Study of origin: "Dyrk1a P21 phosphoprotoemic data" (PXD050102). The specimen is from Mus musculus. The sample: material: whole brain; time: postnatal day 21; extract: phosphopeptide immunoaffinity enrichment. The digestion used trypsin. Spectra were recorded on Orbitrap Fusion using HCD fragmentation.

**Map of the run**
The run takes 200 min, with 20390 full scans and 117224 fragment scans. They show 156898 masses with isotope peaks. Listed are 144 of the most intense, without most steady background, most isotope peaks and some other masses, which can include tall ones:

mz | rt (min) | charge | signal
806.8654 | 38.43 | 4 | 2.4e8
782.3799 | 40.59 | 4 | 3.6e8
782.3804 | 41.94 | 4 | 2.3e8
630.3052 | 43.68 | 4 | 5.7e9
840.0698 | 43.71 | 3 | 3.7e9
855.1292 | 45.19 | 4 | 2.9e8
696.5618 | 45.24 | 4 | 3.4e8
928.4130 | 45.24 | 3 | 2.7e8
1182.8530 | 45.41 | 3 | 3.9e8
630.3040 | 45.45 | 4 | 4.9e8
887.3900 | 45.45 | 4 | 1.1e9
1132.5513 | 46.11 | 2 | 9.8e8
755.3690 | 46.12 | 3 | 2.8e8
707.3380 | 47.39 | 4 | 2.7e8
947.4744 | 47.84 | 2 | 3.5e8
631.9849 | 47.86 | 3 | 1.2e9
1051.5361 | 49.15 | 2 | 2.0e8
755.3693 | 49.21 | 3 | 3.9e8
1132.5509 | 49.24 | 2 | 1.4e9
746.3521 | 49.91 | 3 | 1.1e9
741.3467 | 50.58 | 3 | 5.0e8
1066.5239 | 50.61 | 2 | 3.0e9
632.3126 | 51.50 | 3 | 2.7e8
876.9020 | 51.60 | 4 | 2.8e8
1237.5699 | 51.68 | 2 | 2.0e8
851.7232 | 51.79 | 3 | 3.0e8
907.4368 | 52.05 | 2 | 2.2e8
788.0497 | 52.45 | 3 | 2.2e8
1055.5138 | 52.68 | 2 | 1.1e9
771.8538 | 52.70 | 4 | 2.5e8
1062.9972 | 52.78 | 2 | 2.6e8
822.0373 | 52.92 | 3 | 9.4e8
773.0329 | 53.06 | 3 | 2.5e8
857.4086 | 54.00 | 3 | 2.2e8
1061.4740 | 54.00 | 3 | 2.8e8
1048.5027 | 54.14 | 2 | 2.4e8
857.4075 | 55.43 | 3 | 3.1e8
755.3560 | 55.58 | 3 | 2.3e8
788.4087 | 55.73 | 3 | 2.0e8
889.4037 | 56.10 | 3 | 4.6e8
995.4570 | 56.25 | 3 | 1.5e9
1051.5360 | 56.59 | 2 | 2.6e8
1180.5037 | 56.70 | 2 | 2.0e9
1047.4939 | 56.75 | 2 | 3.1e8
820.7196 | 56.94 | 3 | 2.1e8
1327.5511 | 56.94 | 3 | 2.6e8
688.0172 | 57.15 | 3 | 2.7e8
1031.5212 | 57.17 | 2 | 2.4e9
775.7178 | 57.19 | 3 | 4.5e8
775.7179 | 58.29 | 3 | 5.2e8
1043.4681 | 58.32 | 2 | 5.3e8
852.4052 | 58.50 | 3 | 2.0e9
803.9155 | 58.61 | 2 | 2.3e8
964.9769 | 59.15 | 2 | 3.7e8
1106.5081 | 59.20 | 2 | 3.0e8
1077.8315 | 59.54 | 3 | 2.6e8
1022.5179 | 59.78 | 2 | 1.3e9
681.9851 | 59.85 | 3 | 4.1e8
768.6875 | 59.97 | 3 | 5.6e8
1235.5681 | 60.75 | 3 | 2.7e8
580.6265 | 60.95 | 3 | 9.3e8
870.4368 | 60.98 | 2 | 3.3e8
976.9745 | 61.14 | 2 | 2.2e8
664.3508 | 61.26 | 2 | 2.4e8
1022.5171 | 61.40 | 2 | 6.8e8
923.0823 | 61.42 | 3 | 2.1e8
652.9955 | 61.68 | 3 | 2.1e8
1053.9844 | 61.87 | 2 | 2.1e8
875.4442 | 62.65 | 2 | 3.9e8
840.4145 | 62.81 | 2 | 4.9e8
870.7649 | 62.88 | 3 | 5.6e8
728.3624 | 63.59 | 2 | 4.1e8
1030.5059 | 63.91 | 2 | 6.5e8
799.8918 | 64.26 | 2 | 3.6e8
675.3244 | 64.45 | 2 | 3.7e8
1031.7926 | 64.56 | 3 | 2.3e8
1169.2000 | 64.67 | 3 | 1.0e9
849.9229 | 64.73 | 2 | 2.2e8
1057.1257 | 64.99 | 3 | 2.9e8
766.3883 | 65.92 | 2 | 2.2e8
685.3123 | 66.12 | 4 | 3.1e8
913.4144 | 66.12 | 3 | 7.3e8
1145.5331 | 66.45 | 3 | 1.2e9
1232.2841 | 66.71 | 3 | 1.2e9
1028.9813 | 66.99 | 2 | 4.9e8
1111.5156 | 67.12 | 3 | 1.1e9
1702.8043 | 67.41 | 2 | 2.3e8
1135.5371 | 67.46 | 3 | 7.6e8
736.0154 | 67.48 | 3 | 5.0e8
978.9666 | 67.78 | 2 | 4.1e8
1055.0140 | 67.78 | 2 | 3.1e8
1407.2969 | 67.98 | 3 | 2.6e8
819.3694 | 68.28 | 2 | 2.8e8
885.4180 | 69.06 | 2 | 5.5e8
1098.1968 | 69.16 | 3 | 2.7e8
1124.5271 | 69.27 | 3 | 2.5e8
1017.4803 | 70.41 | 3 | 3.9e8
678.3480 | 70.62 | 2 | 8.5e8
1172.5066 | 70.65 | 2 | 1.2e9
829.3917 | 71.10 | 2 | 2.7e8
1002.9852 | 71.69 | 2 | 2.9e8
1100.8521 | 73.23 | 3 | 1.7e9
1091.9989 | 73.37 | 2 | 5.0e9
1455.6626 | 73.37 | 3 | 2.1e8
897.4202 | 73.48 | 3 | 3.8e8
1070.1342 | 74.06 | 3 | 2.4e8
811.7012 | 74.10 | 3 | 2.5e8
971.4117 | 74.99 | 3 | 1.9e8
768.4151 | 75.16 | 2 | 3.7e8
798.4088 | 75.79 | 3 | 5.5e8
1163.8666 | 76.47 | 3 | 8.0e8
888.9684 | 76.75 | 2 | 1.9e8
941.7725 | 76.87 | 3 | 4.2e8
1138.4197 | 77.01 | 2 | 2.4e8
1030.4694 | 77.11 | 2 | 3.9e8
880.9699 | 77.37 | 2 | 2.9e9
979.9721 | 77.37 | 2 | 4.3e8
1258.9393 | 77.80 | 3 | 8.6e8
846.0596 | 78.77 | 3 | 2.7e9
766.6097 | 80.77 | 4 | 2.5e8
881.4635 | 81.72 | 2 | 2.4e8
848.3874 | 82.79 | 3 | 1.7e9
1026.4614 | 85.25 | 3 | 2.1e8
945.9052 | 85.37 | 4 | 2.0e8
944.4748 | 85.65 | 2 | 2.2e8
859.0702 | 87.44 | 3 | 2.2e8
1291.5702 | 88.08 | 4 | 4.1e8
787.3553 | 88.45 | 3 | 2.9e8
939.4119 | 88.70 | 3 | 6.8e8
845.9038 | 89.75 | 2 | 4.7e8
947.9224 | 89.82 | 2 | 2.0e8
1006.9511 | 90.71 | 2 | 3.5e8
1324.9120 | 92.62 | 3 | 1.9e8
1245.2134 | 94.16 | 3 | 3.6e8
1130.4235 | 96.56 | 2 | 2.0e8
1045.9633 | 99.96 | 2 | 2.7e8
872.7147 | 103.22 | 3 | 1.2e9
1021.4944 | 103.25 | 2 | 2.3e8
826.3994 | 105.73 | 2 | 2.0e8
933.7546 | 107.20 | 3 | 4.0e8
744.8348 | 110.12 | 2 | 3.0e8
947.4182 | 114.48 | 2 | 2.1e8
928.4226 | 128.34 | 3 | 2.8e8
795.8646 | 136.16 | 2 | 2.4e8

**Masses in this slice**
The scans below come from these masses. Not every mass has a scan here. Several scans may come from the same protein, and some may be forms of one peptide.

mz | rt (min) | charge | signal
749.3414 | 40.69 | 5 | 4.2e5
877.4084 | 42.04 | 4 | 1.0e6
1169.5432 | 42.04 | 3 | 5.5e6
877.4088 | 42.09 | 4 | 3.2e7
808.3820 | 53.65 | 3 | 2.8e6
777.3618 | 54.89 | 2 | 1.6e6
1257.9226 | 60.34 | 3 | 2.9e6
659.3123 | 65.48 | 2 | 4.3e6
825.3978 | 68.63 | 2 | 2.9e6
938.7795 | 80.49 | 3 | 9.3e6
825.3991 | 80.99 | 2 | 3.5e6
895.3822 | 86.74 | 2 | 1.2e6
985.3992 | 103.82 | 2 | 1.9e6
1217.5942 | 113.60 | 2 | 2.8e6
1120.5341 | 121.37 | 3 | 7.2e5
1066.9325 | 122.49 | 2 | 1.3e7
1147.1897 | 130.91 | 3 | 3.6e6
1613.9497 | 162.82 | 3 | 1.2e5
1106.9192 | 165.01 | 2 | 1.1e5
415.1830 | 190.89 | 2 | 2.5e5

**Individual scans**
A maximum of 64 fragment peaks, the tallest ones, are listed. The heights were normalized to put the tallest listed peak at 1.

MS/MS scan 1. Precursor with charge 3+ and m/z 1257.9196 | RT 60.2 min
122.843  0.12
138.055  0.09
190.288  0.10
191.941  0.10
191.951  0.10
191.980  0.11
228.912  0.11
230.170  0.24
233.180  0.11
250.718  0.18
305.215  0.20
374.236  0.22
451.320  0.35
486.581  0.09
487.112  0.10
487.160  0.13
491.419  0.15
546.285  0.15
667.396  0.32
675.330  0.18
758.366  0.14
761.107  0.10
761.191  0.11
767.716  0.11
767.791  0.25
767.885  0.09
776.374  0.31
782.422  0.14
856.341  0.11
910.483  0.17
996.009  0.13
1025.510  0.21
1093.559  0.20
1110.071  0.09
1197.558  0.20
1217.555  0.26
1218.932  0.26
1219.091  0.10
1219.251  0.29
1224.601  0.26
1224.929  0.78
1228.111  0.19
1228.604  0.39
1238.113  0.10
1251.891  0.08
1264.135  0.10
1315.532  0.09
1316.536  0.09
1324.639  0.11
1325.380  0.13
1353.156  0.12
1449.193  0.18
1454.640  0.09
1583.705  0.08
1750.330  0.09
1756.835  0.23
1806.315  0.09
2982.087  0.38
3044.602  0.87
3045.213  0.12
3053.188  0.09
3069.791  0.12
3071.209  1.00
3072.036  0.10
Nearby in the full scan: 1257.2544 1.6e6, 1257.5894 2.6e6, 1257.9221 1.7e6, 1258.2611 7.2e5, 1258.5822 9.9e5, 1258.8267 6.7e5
What each peak is:
305.215 → tag ion
451.320 → y1
546.285 → b3-H3PO4
667.396 → y3
675.330 → b4-H3PO4
776.374 → b5-H3PO4
782.422 → y4
856.341 → b5-H2O
910.483 → y5
1025.510 → y6
1093.559 → y14^2+
1197.558 → y8
1217.555 → b10-H3PO4
1224.601 → p-H3PO4^3+
1224.929 → p-H3PO4^3+ isotope
1228.111 → y17^2+
1228.604 → y17^2+ isotope
1238.113 → b19-H3PO4^2+
1315.532 → b10
1316.536 → b10 isotope
1583.705 → y11
Call: [+304.2071]-S[+79.9663]GDETPGSEAPGDK[+304.2071]AVEEQGDDQDSEK[+304.2071] at M+2 (confident, 99%)
From: Heterogeneous nuclear ribonucleoprotein U-like protein 2 (Hnrnpul2, Q00PI9)

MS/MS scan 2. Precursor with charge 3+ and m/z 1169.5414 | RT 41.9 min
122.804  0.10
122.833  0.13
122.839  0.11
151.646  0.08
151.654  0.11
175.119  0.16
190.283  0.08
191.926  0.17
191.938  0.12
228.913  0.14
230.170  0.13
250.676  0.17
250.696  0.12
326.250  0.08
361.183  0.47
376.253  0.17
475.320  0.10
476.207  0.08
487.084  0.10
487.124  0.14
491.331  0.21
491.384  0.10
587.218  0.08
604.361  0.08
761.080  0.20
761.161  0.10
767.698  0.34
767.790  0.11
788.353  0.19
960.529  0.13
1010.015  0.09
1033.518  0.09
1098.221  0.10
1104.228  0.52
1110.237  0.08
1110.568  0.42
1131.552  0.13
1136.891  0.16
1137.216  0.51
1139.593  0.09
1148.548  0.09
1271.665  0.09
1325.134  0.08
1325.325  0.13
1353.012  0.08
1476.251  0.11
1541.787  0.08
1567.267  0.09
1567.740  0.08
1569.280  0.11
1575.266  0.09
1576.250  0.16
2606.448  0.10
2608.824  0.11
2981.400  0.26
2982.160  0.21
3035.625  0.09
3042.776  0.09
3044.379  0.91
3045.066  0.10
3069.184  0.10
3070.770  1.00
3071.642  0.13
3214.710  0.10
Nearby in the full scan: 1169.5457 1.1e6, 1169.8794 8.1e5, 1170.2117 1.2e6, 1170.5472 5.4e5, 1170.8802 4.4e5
What each peak is:
175.119 → y1
361.183 → y3
376.253 → b1
475.320 → b2
476.207 → y4
604.361 → b3
788.353 → y8
1033.518 → b7
1136.891 → p-H3PO4^3+
1137.216 → p-H3PO4^3+ isotope
1148.548 → b8
Call: [+304.2071]-AVEEQGDDQDS[+79.9663]EK[+304.2071]S[+79.9663]K[+304.2071]PAGSDGER (probable, 90%)
From: Heterogeneous nuclear ribonucleoprotein U-like protein 2 (Hnrnpul2, Q00PI9)

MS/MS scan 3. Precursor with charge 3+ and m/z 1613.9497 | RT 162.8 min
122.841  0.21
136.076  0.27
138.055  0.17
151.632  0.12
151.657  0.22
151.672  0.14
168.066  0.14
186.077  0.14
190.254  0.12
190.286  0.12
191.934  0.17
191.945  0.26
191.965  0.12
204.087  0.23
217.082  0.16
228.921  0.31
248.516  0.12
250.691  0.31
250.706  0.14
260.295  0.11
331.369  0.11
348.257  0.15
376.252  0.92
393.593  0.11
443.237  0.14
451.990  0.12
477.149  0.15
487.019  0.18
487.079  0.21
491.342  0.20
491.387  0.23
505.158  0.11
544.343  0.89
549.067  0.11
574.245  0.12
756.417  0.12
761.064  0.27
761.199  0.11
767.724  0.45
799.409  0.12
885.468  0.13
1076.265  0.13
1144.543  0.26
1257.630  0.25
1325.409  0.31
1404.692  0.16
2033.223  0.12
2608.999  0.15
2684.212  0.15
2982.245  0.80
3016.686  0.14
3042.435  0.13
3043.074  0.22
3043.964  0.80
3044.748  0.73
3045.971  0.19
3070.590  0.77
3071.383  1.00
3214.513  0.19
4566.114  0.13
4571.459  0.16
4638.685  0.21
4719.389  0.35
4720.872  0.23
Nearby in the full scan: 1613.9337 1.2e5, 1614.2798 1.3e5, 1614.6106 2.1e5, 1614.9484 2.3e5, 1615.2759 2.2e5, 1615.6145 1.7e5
What each peak is:
136.076 → imm Y
217.082 → y2-H2O
348.257 → a1
376.252 → b1
544.343 → b3
756.417 → b5
885.468 → b6
1144.543 → b9
1257.630 → b10
1404.692 → b11
2982.245 → b24
Call: [+304.2071]-APAPDEGSDLFYDDYYEDGEVEEADSC[+57.0215]FGDEEDDS[+79.9663]GTEES (unlikely, 15%) / [+304.2071]-APAPDEGSDLFYDDYYEDGEVEEADS[+79.9663]C[+57.0215]FGDEEDDSGTEES (unlikely, 10%) / [+304.2071]-APAPDEGSDLFYDDYYEDGEVEEADSC[+57.0215]FGDEEDDSGT[+79.9663]EES (unlikely, 10%) / [+304.2071]-APAPDEGSDLFYDDY[+79.9663]YEDGEVEEADSC[+57.0215]FGDEEDDSGTEES (unlikely, 10%)
Too few site-determining ions to place the modification firmly.
From: Ubiquitin-conjugating enzyme E2 R1 (Cdc34, Q8CFI2), if the peptide is right

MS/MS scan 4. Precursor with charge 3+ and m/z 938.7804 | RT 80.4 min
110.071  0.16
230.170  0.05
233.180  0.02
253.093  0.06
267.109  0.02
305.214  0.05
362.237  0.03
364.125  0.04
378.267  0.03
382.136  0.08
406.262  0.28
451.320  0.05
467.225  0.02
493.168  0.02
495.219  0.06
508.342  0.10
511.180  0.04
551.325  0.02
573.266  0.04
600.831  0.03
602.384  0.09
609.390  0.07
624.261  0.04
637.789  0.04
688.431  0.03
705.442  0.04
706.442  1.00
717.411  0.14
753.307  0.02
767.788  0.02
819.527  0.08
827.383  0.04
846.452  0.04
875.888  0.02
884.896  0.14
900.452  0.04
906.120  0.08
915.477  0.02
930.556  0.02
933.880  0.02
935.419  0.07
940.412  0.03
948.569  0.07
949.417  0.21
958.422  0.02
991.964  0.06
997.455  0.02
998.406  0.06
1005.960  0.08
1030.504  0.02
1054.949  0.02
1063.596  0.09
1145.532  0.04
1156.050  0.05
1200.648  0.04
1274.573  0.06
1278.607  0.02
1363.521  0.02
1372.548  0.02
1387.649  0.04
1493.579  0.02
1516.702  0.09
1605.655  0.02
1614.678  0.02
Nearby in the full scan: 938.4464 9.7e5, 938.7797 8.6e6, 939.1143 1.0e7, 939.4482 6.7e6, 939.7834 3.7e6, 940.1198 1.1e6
What each peak is:
110.071 → imm H
253.093 → internal HD
267.109 → internal EH
305.214 → tag ion
364.125 → internal EHD-H2O
378.267 → a1
382.136 → internal EHD
406.262 → b1
451.320 → y1
495.219 → internal IEHD
508.342 → y2
511.180 → internal EHDE
600.831 → y8^2+
602.384 → b3
609.390 → y3
688.431 → y4-H2O
706.442 → y4
717.411 → b4
819.527 → y5
827.383 → b12-H3PO4^2+
846.452 → b5
884.896 → b13-H3PO4^2+
906.120 → p-H3PO4^3+
915.477 → b6-H3PO4
930.556 → y6-H2O
933.880 → b13^2+
948.569 → y6
949.417 → b14-H3PO4^2+
998.406 → b14^2+
1005.960 → b15-H3PO4^2+
1030.504 → b7-H3PO4
1054.949 → b15^2+
1063.596 → y7
1145.532 → b8-H3PO4
1156.050 → y18-H3PO4^2+
1200.648 → y8
1274.573 → b9-H3PO4
1372.548 → b9
1387.649 → b10-H3PO4
1516.702 → b11-H3PO4
1614.678 → b11
Call: [+304.2071]-TPVDES[+79.9663]DDEIEHDEIPTGK[+304.2071] (confident, 99%)
From: Myopalladin (Mypn, Q5DTJ9)

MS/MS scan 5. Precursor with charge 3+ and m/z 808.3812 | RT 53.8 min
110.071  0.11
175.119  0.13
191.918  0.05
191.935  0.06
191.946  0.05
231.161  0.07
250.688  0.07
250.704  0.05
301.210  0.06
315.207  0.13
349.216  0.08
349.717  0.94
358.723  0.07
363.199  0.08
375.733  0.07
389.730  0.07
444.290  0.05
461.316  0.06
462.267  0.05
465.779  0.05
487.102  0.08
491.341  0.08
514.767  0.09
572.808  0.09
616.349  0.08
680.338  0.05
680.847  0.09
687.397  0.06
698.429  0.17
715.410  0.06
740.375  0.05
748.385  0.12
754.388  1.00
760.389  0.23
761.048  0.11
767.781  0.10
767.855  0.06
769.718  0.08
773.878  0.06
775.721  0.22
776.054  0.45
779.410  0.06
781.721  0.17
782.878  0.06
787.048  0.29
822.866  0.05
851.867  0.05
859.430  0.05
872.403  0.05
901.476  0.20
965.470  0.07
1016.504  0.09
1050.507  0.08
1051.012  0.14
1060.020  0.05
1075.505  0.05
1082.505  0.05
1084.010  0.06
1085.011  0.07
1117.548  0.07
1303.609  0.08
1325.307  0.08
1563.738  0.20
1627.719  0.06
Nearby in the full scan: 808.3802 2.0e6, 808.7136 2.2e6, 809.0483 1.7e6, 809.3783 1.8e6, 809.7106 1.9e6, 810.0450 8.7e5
What each peak is:
175.119 → y1
231.161 → b1^2+
315.207 → b3^2+
349.717 → b4-H3PO4^2+
363.199 → y3
461.316 → b1
462.267 → y4
572.808 → b8-H3PO4^2+
680.338 → y6
680.847 → b10-H3PO4^2+
698.429 → b4-H3PO4
715.410 → y7-CH4SO
773.878 → b12-H3PO4^2+
775.721 → p-H3PO4^3+
776.054 → p-H3PO4^3+ isotope
779.410 → y7
787.048 → p-CH4SO^3+
822.866 → b12^2+
872.403 → b13^2+
901.476 → y9-CH4SO
965.470 → y9
1016.504 → y10-CH4SO
1117.548 → y11-CH4SO
1303.609 → y13-CH4SO
1563.738 → y15-CH4SO
1627.719 → y15
Call: [+304.2071]-RPAS[+79.9663]PYGETDGEVAM[+15.9949]VTSR (confident, 99%)
From: Transcription factor SOX-5 (Sox5, P35710)

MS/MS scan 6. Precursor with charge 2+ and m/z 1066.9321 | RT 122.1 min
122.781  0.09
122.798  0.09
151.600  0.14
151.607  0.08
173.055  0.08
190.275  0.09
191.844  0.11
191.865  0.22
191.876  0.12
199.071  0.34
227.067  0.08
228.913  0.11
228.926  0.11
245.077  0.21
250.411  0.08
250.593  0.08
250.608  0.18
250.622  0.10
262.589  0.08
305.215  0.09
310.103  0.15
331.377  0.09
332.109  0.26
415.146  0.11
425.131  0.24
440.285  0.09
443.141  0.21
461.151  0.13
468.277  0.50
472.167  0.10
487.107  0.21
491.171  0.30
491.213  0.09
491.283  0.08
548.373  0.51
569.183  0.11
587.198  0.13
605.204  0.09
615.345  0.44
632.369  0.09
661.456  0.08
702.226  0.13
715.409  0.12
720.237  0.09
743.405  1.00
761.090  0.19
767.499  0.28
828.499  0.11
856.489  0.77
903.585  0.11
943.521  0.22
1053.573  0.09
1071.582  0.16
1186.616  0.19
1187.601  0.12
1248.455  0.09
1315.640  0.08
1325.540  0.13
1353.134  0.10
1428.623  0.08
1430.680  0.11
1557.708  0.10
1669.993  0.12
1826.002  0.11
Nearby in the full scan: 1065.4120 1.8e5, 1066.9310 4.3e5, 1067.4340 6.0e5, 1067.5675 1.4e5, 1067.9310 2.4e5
What each peak is:
173.055 → internal DG
245.077 → y2-H2O
305.215 → tag ion
332.109 → y3-H3PO4
440.285 → a1
461.151 → y4-H3PO4
468.277 → b1
605.204 → y6-H3PO4
615.345 → b2
715.409 → a3
720.237 → y7-H3PO4
743.405 → b3
828.499 → a4
856.489 → b4
943.521 → b5
1053.573 → b6-H2O
1071.582 → b6
1186.616 → b7
1315.640 → b8
1430.680 → b9
1557.708 → b11-NH3
Call: [+304.2071]-YFQISQDEDGSES[+79.9663]ED (probable, 85%) / [+304.2071]-YFQISQDEDGS[+79.9663]ESED (unlikely, 15%)
Too few site-determining ions to place the modification firmly.
From: Ribosomal protein eL22-like 1 (Rpl22l1, Q9D7S7)

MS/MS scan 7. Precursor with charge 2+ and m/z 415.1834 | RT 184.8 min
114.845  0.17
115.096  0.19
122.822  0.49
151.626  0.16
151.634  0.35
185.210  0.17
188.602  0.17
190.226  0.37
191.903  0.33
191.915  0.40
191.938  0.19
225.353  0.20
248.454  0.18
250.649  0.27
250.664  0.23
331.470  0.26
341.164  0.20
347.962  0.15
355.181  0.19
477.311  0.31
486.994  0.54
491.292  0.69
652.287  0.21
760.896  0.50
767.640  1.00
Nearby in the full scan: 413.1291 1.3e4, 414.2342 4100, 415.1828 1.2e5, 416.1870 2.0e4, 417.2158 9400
What each peak is: none
Call: unassigned

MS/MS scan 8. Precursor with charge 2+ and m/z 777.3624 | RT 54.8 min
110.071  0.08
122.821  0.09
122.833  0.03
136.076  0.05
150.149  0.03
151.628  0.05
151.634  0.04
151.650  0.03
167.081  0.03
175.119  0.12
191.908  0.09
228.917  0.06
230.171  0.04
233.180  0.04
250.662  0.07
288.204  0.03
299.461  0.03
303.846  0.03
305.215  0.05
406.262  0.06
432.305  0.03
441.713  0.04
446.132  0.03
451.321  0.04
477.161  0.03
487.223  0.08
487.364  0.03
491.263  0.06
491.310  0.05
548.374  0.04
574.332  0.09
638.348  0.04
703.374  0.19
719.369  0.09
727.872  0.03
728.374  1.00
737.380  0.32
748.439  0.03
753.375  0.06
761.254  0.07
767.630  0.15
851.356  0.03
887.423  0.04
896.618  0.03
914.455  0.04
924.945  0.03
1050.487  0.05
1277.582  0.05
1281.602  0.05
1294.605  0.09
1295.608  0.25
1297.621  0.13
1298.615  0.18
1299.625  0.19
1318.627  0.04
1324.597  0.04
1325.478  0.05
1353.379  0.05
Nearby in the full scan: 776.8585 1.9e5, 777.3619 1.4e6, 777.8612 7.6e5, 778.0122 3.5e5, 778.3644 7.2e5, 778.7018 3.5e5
What each peak is:
136.076 → imm Y
175.119 → y1
288.204 → y2
305.215 → tag ion
406.262 → b1
574.332 → y5
638.348 → b3-H3PO4
703.374 → y6
728.374 → p-H3PO4^2+
753.375 → b4-H3PO4
851.356 → b4
887.423 → y8-H3PO4
1050.487 → y9-H3PO4
Call: [+304.2071]-TYS[+79.9663]DEASQLR (confident, 99%)
From: Rab11 family-interacting protein 5 (Rab11fip5, Q6ZQ33)

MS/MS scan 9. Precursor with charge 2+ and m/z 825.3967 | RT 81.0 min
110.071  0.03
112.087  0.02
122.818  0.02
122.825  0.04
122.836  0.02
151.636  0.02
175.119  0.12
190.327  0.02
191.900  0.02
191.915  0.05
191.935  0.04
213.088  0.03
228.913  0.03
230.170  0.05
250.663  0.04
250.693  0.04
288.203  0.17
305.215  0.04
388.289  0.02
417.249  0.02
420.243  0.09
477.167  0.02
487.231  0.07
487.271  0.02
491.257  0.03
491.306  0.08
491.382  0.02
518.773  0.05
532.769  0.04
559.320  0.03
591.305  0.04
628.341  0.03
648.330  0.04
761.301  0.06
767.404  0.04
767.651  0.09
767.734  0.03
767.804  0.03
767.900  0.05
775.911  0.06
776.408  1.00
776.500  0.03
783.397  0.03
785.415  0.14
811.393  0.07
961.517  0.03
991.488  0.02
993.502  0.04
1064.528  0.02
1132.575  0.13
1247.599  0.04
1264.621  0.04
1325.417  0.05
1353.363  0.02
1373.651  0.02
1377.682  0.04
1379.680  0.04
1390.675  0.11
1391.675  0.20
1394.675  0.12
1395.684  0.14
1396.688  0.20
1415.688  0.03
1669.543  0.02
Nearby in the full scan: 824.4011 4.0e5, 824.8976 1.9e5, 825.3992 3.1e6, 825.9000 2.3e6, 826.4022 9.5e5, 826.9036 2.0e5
What each peak is:
112.087 → imm R-NH3
175.119 → y1
288.203 → y2
305.215 → tag ion
417.249 → y3
420.243 → b1
559.320 → y5
591.305 → b3
628.341 → y6-H3PO4
648.330 → b4
776.408 → p-H3PO4^2+
783.397 → a5
811.393 → b5
961.517 → y9-H3PO4
993.502 → b7-H3PO4
1064.528 → b8-H3PO4
1132.575 → y11-H3PO4
1264.621 → b10-H3PO4
1377.682 → b11-H3PO4
Call: [+304.2071]-DGNGYIS[+79.9663]AAELR (confident, 99%)
From: Calmodulin-1 (Calm1, P0DP26)

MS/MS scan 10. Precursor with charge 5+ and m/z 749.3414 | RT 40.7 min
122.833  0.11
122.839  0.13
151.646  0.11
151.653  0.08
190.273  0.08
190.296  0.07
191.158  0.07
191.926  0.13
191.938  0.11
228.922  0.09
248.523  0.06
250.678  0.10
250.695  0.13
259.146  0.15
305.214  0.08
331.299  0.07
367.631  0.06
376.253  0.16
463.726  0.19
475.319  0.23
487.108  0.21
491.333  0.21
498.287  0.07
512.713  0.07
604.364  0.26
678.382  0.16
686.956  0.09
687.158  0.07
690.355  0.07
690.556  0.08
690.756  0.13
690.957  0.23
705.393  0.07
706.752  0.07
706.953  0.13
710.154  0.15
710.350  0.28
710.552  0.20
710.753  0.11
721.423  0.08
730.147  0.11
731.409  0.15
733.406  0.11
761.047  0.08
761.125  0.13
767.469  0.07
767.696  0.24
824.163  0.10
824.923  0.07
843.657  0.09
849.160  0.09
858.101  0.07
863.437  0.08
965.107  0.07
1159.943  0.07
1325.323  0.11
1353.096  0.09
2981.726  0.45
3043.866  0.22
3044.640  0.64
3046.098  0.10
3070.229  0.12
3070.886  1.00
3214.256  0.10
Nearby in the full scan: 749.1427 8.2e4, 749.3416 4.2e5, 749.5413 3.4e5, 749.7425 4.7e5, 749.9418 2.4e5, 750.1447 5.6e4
Against scan 2, the neutral mass is about 236.07 Da heavier. The peaks in common include that scan's b1, b2 and b3.
What each peak is:
259.146 → y4^2+
305.214 → tag ion
376.253 → b1
463.726 → y9-H3PO4^2+
475.319 → b2
512.713 → y9^2+
604.364 → b3
733.406 → b4
Call: [+304.2071]-AVEEQGDDQDS[+79.9663]EK[+304.2071]S[+79.9663]K[+304.2071]PAGS[+79.9663]DGERR (likely, 80%)
From: Heterogeneous nuclear ribonucleoprotein U-like protein 2 (Hnrnpul2, Q00PI9), if the peptide is right

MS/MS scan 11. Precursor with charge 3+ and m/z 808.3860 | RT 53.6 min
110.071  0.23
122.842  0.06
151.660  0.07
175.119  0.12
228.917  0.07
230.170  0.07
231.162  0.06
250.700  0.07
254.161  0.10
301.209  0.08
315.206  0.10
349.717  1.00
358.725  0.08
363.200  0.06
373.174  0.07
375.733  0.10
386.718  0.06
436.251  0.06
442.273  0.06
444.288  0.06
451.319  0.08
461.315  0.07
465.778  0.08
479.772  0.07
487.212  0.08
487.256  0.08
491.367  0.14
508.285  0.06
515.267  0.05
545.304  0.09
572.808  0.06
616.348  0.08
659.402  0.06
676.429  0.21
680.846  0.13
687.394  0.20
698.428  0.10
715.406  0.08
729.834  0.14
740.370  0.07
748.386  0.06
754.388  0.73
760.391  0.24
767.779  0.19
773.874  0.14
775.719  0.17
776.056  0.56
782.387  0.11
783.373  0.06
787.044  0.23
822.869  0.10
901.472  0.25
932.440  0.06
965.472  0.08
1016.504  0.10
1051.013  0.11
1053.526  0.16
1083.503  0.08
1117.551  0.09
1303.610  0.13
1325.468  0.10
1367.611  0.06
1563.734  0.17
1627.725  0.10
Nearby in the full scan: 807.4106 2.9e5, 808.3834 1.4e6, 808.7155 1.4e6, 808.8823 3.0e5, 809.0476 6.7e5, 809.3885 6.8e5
Same precursor as scan 5 and at about the same time. Shared peaks include that scan's b1, b1^2+, b3^2+, b12^2+, y1, y3, y9 and y15.
What each peak is:
175.119 → y1
231.162 → b1^2+
315.206 → b3^2+
349.717 → b4-H3PO4^2+
363.200 → y3
461.315 → b1
479.772 → b6-H3PO4^2+
508.285 → b7-H3PO4^2+
545.304 → y5-CH4SO
572.808 → b8-H3PO4^2+
680.846 → b10-H3PO4^2+
698.428 → b4-H3PO4
715.406 → y7-CH4SO
729.834 → b10^2+
773.874 → b12-H3PO4^2+
775.719 → p-H3PO4^3+
787.044 → p-CH4SO^3+
822.869 → b12^2+
901.472 → y9-CH4SO
932.440 → b15-H3PO4^2+
965.472 → y9
1016.504 → y10-CH4SO
1117.551 → y11-CH4SO
1303.610 → y13-CH4SO
1367.611 → y13
1563.734 → y15-CH4SO
1627.725 → y15
Call: [+304.2071]-RPAS[+79.9663]PYGETDGEVAM[+15.9949]VTSR (confident, 99%)
From: Transcription factor SOX-5 (Sox5, P35710)

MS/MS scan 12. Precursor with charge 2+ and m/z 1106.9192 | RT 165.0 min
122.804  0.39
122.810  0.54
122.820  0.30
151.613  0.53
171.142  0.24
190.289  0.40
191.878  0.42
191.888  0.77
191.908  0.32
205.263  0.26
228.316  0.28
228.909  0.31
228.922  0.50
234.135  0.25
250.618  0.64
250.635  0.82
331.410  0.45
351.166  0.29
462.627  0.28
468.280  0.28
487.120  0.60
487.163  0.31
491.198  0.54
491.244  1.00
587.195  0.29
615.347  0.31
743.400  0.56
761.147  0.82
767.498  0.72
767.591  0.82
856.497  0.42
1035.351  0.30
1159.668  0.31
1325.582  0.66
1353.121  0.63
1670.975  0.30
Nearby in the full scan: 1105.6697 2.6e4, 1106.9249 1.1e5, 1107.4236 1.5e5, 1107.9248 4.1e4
What each peak is:
468.280 → b1
615.347 → b2
743.400 → b3
856.497 → b4
Call: [+304.2071]-YFQIS[+79.9663]QDEDGS[+79.9663]ESED (possible, 40%) / [+304.2071]-YFQIS[+79.9663]QDEDGSES[+79.9663]ED (unlikely, 30%) / [+304.2071]-YFQISQDEDGS[+79.9663]ES[+79.9663]ED (unlikely, 15%)
Too few site-determining ions to place the modification firmly.
From: Ribosomal protein eL22-like 1 (Rpl22l1, Q9D7S7)

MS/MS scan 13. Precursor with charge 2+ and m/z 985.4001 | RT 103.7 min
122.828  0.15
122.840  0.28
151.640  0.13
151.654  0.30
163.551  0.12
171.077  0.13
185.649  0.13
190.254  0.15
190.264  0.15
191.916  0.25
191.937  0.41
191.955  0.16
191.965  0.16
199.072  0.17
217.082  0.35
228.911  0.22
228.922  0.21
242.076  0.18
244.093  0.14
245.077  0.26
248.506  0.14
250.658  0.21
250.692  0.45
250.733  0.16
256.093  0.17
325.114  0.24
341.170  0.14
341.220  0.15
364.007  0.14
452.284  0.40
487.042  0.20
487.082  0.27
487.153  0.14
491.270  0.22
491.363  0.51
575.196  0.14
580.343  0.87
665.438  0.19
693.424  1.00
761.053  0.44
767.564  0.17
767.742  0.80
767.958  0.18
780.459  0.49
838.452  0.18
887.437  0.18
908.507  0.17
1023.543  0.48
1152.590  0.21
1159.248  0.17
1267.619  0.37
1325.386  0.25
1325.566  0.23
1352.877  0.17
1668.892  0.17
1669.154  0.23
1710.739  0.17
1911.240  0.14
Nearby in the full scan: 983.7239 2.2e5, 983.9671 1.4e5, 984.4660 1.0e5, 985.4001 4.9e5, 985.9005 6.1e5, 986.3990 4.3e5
Relative to scan 6, the neutral mass is about 163.06 Da lighter. Moved by the same mass: that scan's b2 to 452.284 (b1 here), b3 to 580.343 (b2 here), b4 to 693.424 (b3 here), b5 to 780.459 (b4 here), b6 to 908.507 (b5 here).
What each peak is:
245.077 → y2-H2O
452.284 → b1
580.343 → b2
665.438 → a3
693.424 → b3
780.459 → b4
908.507 → b5
1023.543 → b6
1152.590 → b7
1267.619 → b8
Call: [+304.2071]-FQISQDEDGS[+79.9663]ESED (likely, 65%) / [+304.2071]-FQISQDEDGSES[+79.9663]ED (unlikely, 30%)
Too few site-determining ions to place the modification firmly.
From: Ribosomal protein eL22-like 1 (Rpl22l1, Q9D7S7)

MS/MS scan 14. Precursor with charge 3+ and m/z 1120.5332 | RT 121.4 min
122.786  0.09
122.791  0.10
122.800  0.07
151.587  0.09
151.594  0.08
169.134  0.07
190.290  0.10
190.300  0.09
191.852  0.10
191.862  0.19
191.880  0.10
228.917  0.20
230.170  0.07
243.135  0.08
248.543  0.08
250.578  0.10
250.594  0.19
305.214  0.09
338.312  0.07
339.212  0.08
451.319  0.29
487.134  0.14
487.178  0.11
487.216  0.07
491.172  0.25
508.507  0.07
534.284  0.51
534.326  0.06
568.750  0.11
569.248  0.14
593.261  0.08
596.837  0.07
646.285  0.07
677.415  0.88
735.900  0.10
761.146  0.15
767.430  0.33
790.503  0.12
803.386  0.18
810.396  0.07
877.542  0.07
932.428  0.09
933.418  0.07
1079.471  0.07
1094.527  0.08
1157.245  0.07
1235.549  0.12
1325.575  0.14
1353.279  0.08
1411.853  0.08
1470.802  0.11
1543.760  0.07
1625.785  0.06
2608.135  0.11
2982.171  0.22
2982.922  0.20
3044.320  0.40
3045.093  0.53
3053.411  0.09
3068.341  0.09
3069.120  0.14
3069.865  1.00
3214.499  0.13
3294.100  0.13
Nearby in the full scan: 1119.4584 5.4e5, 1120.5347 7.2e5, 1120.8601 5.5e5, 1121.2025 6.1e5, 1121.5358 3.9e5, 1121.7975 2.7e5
What each peak is:
305.214 → tag ion
339.212 → y3^2+
451.319 → y1
534.284 → b3
677.415 → y3
790.503 → y4
803.386 → b6
932.428 → b7
1079.471 → b8
1235.549 → b10
Call: [+304.2071]-GGDPGDEM[+15.9949]GVLEVESPVS[+79.9663]PDDSLPEK[+304.2071] (possible, 45%) / [+304.2071]-GGDPGDEM[+15.9949]GVLEVES[+79.9663]PVSPDDSLPEK[+304.2071] (possible, 40%)
Too few site-determining ions to place the modification firmly.
From: TBC1 domain family member 4 (Tbc1d4, Q8BYJ6)

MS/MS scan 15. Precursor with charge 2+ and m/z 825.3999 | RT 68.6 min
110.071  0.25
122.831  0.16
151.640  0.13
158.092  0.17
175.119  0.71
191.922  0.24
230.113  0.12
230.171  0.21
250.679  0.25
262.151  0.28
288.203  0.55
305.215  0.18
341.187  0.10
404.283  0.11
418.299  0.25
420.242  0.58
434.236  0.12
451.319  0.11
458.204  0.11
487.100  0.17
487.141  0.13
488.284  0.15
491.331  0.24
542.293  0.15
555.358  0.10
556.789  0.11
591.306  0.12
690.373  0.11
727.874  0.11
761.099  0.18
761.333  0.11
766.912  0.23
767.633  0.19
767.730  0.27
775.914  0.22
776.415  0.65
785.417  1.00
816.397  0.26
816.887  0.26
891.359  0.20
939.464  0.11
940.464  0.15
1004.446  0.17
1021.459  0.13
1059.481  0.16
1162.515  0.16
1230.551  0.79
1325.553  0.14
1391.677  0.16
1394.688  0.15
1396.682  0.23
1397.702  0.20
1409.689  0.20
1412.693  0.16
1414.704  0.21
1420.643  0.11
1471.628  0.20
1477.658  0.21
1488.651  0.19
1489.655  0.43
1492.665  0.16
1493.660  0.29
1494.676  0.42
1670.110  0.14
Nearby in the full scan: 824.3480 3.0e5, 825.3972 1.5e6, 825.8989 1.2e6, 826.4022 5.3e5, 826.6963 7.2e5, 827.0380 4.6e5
Same precursor as scan 9, but 12 min earlier. A modification may sit on another residue here, which would move the fragments between the two sites. Shared peaks include that scan's b1, b3, y1 and y2.
What each peak is:
158.092 → y1-NH3
175.119 → y1
230.113 → internal SAA
288.203 → y2
305.215 → tag ion
420.242 → b1
488.284 → y4
542.293 → y5-NH3
591.306 → b3
776.415 → p-H3PO4^2+
816.397 → p-H2O^2+
816.887 → p-NH3^2+
891.359 → b5
1004.446 → b6
1059.481 → y9
1162.515 → b8
1230.551 → y11
Call: [+304.2071]-DGNGY[+79.9663]ISAAELR (confident, 99%)
From: Calmodulin-1 (Calm1, P0DP26)

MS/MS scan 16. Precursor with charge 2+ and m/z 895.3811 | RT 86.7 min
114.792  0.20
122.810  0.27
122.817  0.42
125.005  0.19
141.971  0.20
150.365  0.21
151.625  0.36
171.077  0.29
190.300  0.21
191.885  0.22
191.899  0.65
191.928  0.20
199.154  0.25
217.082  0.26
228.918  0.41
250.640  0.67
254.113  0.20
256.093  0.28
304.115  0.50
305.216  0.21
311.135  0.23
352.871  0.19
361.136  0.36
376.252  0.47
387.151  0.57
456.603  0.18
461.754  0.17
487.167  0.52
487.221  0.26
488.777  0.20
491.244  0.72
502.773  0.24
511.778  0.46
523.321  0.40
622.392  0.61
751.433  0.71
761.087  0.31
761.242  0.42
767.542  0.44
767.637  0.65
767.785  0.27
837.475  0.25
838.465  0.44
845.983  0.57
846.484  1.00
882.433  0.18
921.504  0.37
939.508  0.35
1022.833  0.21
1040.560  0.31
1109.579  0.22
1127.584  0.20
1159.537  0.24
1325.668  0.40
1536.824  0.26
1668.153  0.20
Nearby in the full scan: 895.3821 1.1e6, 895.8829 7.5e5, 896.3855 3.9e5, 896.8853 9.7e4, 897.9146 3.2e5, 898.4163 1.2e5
What each peak is:
217.082 → y2-H2O
304.115 → y3-H3PO4
305.216 → tag ion
376.252 → b1
523.321 → b2
622.392 → b3
751.433 → b4
838.465 → b5
921.504 → b6-H2O
939.508 → b6
1040.560 → b7
1109.579 → b8-H2O
1127.584 → b8
Call: [+304.2071]-AFVESTTSC[+57.0215]TS[+79.9663]ES (likely, 65%) / [+304.2071]-AFVESTTSC[+57.0215]TSES[+79.9663] (unlikely, 15%) / [+304.2071]-AFVESTTSC[+57.0215]T[+79.9663]SES (unlikely, 10%)
Too few site-determining ions to place the modification firmly.
From: Regulator of G-protein signaling 17 (Rgs17, Q9QZB0)

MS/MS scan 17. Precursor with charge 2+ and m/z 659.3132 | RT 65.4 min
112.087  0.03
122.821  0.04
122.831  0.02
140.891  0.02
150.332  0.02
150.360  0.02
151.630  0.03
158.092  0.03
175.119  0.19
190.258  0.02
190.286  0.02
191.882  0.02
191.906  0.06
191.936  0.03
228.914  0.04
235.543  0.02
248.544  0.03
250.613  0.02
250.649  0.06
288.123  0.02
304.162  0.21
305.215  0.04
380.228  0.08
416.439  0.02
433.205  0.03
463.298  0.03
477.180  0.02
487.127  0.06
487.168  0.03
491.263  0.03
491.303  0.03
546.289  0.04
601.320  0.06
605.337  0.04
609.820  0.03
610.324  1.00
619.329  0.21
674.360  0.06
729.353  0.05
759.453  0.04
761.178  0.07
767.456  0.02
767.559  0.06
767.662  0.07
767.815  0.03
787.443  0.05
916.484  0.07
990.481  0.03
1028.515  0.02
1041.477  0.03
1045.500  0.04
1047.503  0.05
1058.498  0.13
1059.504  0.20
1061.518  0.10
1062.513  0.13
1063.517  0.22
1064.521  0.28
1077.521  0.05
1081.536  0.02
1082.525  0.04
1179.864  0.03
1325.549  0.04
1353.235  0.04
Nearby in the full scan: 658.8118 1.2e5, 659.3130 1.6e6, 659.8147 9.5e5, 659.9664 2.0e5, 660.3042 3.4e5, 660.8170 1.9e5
What each peak is:
112.087 → imm R-NH3
158.092 → y1-NH3
175.119 → y1
304.162 → y2
305.215 → tag ion
433.205 → y3
463.298 → a1
546.289 → y4
605.337 → b2
610.324 → p-H3PO4^2+
674.360 → b3-H3PO4
729.353 → y6-H3PO4
787.443 → b4-H3PO4
916.484 → b5-H3PO4
Call: [+304.2071]-WNS[+79.9663]IEER (probable, 95%)
From: E3 ubiquitin-protein ligase CHIP (Stub1, Q9WUD1)

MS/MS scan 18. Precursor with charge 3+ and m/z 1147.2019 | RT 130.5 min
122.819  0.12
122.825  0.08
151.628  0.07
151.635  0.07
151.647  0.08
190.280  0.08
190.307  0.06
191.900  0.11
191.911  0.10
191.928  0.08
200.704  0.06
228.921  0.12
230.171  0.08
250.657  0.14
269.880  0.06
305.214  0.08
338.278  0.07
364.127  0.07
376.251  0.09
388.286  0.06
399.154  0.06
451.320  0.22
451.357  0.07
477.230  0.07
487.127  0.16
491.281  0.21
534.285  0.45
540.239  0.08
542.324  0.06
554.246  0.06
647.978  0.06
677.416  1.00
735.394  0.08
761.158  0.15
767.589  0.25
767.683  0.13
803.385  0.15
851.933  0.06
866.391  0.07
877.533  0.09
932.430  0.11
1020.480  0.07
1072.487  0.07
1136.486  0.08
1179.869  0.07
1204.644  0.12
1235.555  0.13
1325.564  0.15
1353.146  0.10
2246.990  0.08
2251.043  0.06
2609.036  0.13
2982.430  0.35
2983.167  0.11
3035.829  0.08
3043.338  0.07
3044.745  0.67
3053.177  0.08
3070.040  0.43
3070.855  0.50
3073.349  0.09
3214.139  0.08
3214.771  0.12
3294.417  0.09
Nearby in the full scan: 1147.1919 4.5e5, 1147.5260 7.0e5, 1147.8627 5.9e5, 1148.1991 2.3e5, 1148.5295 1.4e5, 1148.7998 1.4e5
What each peak is:
305.214 → tag ion
364.127 → internal S[+79.9663]PV
399.154 → internal PGDE
451.320 → y1
534.285 → b3
677.416 → y3
735.394 → y11-H3PO4^2+
803.385 → b6
877.533 → y5
932.430 → b7
1072.487 → b9-CH4SO
1136.486 → b9
1204.644 → y8
1235.555 → b10
Call: [+304.2071]-GGDPGDEM[+15.9949]GVLEVES[+79.9663]PVS[+79.9663]PDDSLPEK[+304.2071] (probable, 90%)
From: TBC1 domain family member 4 (Tbc1d4, Q8BYJ6)

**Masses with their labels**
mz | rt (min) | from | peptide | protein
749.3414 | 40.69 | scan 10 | [+304.2071]-AVEEQGDDQDS[+79.9663]EK[+304.2071]S[+79.9663]K[+304.2071]PAGS[+79.9663]DGERR (uncertain) | Hnrnpul2, if the peptide is right
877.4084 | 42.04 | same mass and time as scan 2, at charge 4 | [+304.2071]-AVEEQGDDQDS[+79.9663]EK[+304.2071]S[+79.9663]K[+304.2071]PAGSDGER | Hnrnpul2
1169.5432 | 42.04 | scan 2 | [+304.2071]-AVEEQGDDQDS[+79.9663]EK[+304.2071]S[+79.9663]K[+304.2071]PAGSDGER | Hnrnpul2
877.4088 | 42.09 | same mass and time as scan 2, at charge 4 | [+304.2071]-AVEEQGDDQDS[+79.9663]EK[+304.2071]S[+79.9663]K[+304.2071]PAGSDGER | Hnrnpul2
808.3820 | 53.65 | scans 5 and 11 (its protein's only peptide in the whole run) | [+304.2071]-RPAS[+79.9663]PYGETDGEVAM[+15.9949]VTSR | Sox5 (rests on one peptide)
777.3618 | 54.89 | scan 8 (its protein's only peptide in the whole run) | [+304.2071]-TYS[+79.9663]DEASQLR | Rab11fip5 (rests on one peptide)
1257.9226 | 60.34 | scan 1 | [+304.2071]-S[+79.9663]GDETPGSEAPGDK[+304.2071]AVEEQGDDQDSEK[+304.2071] at M+2 | Hnrnpul2
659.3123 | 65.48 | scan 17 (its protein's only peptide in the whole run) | [+304.2071]-WNS[+79.9663]IEER | Stub1 (rests on one peptide)
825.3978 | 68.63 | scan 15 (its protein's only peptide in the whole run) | [+304.2071]-DGNGY[+79.9663]ISAAELR | Calm1 (rests on one peptide)
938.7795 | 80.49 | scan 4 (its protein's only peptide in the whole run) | [+304.2071]-TPVDES[+79.9663]DDEIEHDEIPTGK[+304.2071] | Mypn (rests on one peptide)
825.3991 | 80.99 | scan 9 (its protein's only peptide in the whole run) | [+304.2071]-DGNGYIS[+79.9663]AAELR | Calm1 (rests on one peptide)
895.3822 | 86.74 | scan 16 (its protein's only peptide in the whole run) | [+304.2071]-AFVESTTSC[+57.0215]TS[+79.9663]ES (site uncertain) | Rgs17 (rests on one peptide)
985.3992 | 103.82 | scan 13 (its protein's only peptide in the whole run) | [+304.2071]-FQISQDEDGS[+79.9663]ESED (site uncertain) | Rpl22l1 (rests on one peptide)
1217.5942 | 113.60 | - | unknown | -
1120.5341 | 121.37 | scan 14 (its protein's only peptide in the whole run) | [+304.2071]-GGDPGDEM[+15.9949]GVLEVESPVS[+79.9663]PDDSLPEK[+304.2071] (site uncertain) | Tbc1d4 (rests on one peptide)
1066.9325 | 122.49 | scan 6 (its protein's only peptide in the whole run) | [+304.2071]-YFQISQDEDGSES[+79.9663]ED (site uncertain) | Rpl22l1 (rests on one peptide)
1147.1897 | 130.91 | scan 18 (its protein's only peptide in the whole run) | [+304.2071]-GGDPGDEM[+15.9949]GVLEVES[+79.9663]PVS[+79.9663]PDDSLPEK[+304.2071] | Tbc1d4 (rests on one peptide)
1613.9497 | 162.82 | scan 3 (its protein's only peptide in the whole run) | [+304.2071]-APAPDEGSDLFYDDYYEDGEVEEADSC[+57.0215]FGDEEDDS[+79.9663]GTEES (only a guess) | Cdc34, if the peptide is right (rests on one peptide)
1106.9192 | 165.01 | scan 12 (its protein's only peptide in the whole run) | [+304.2071]-YFQIS[+79.9663]QDEDGS[+79.9663]ESED (site uncertain) | Rpl22l1 (rests on one peptide)
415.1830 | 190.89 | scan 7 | unknown | -

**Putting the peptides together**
- Scans 1 and 2: 2 peptides of Heterogeneous nuclear ribonucleoprotein U-like protein 2 (Hnrnpul2, Q00PI9). These scans cover residues 159-195 of its 745 residues. Scan 10 may belong here too.
- Scans 6, 12 and 13: 2 peptides of Ribosomal protein eL22-like 1 (Rpl22l1, Q9D7S7). These scans cover residues 108-122 of its 122 residues.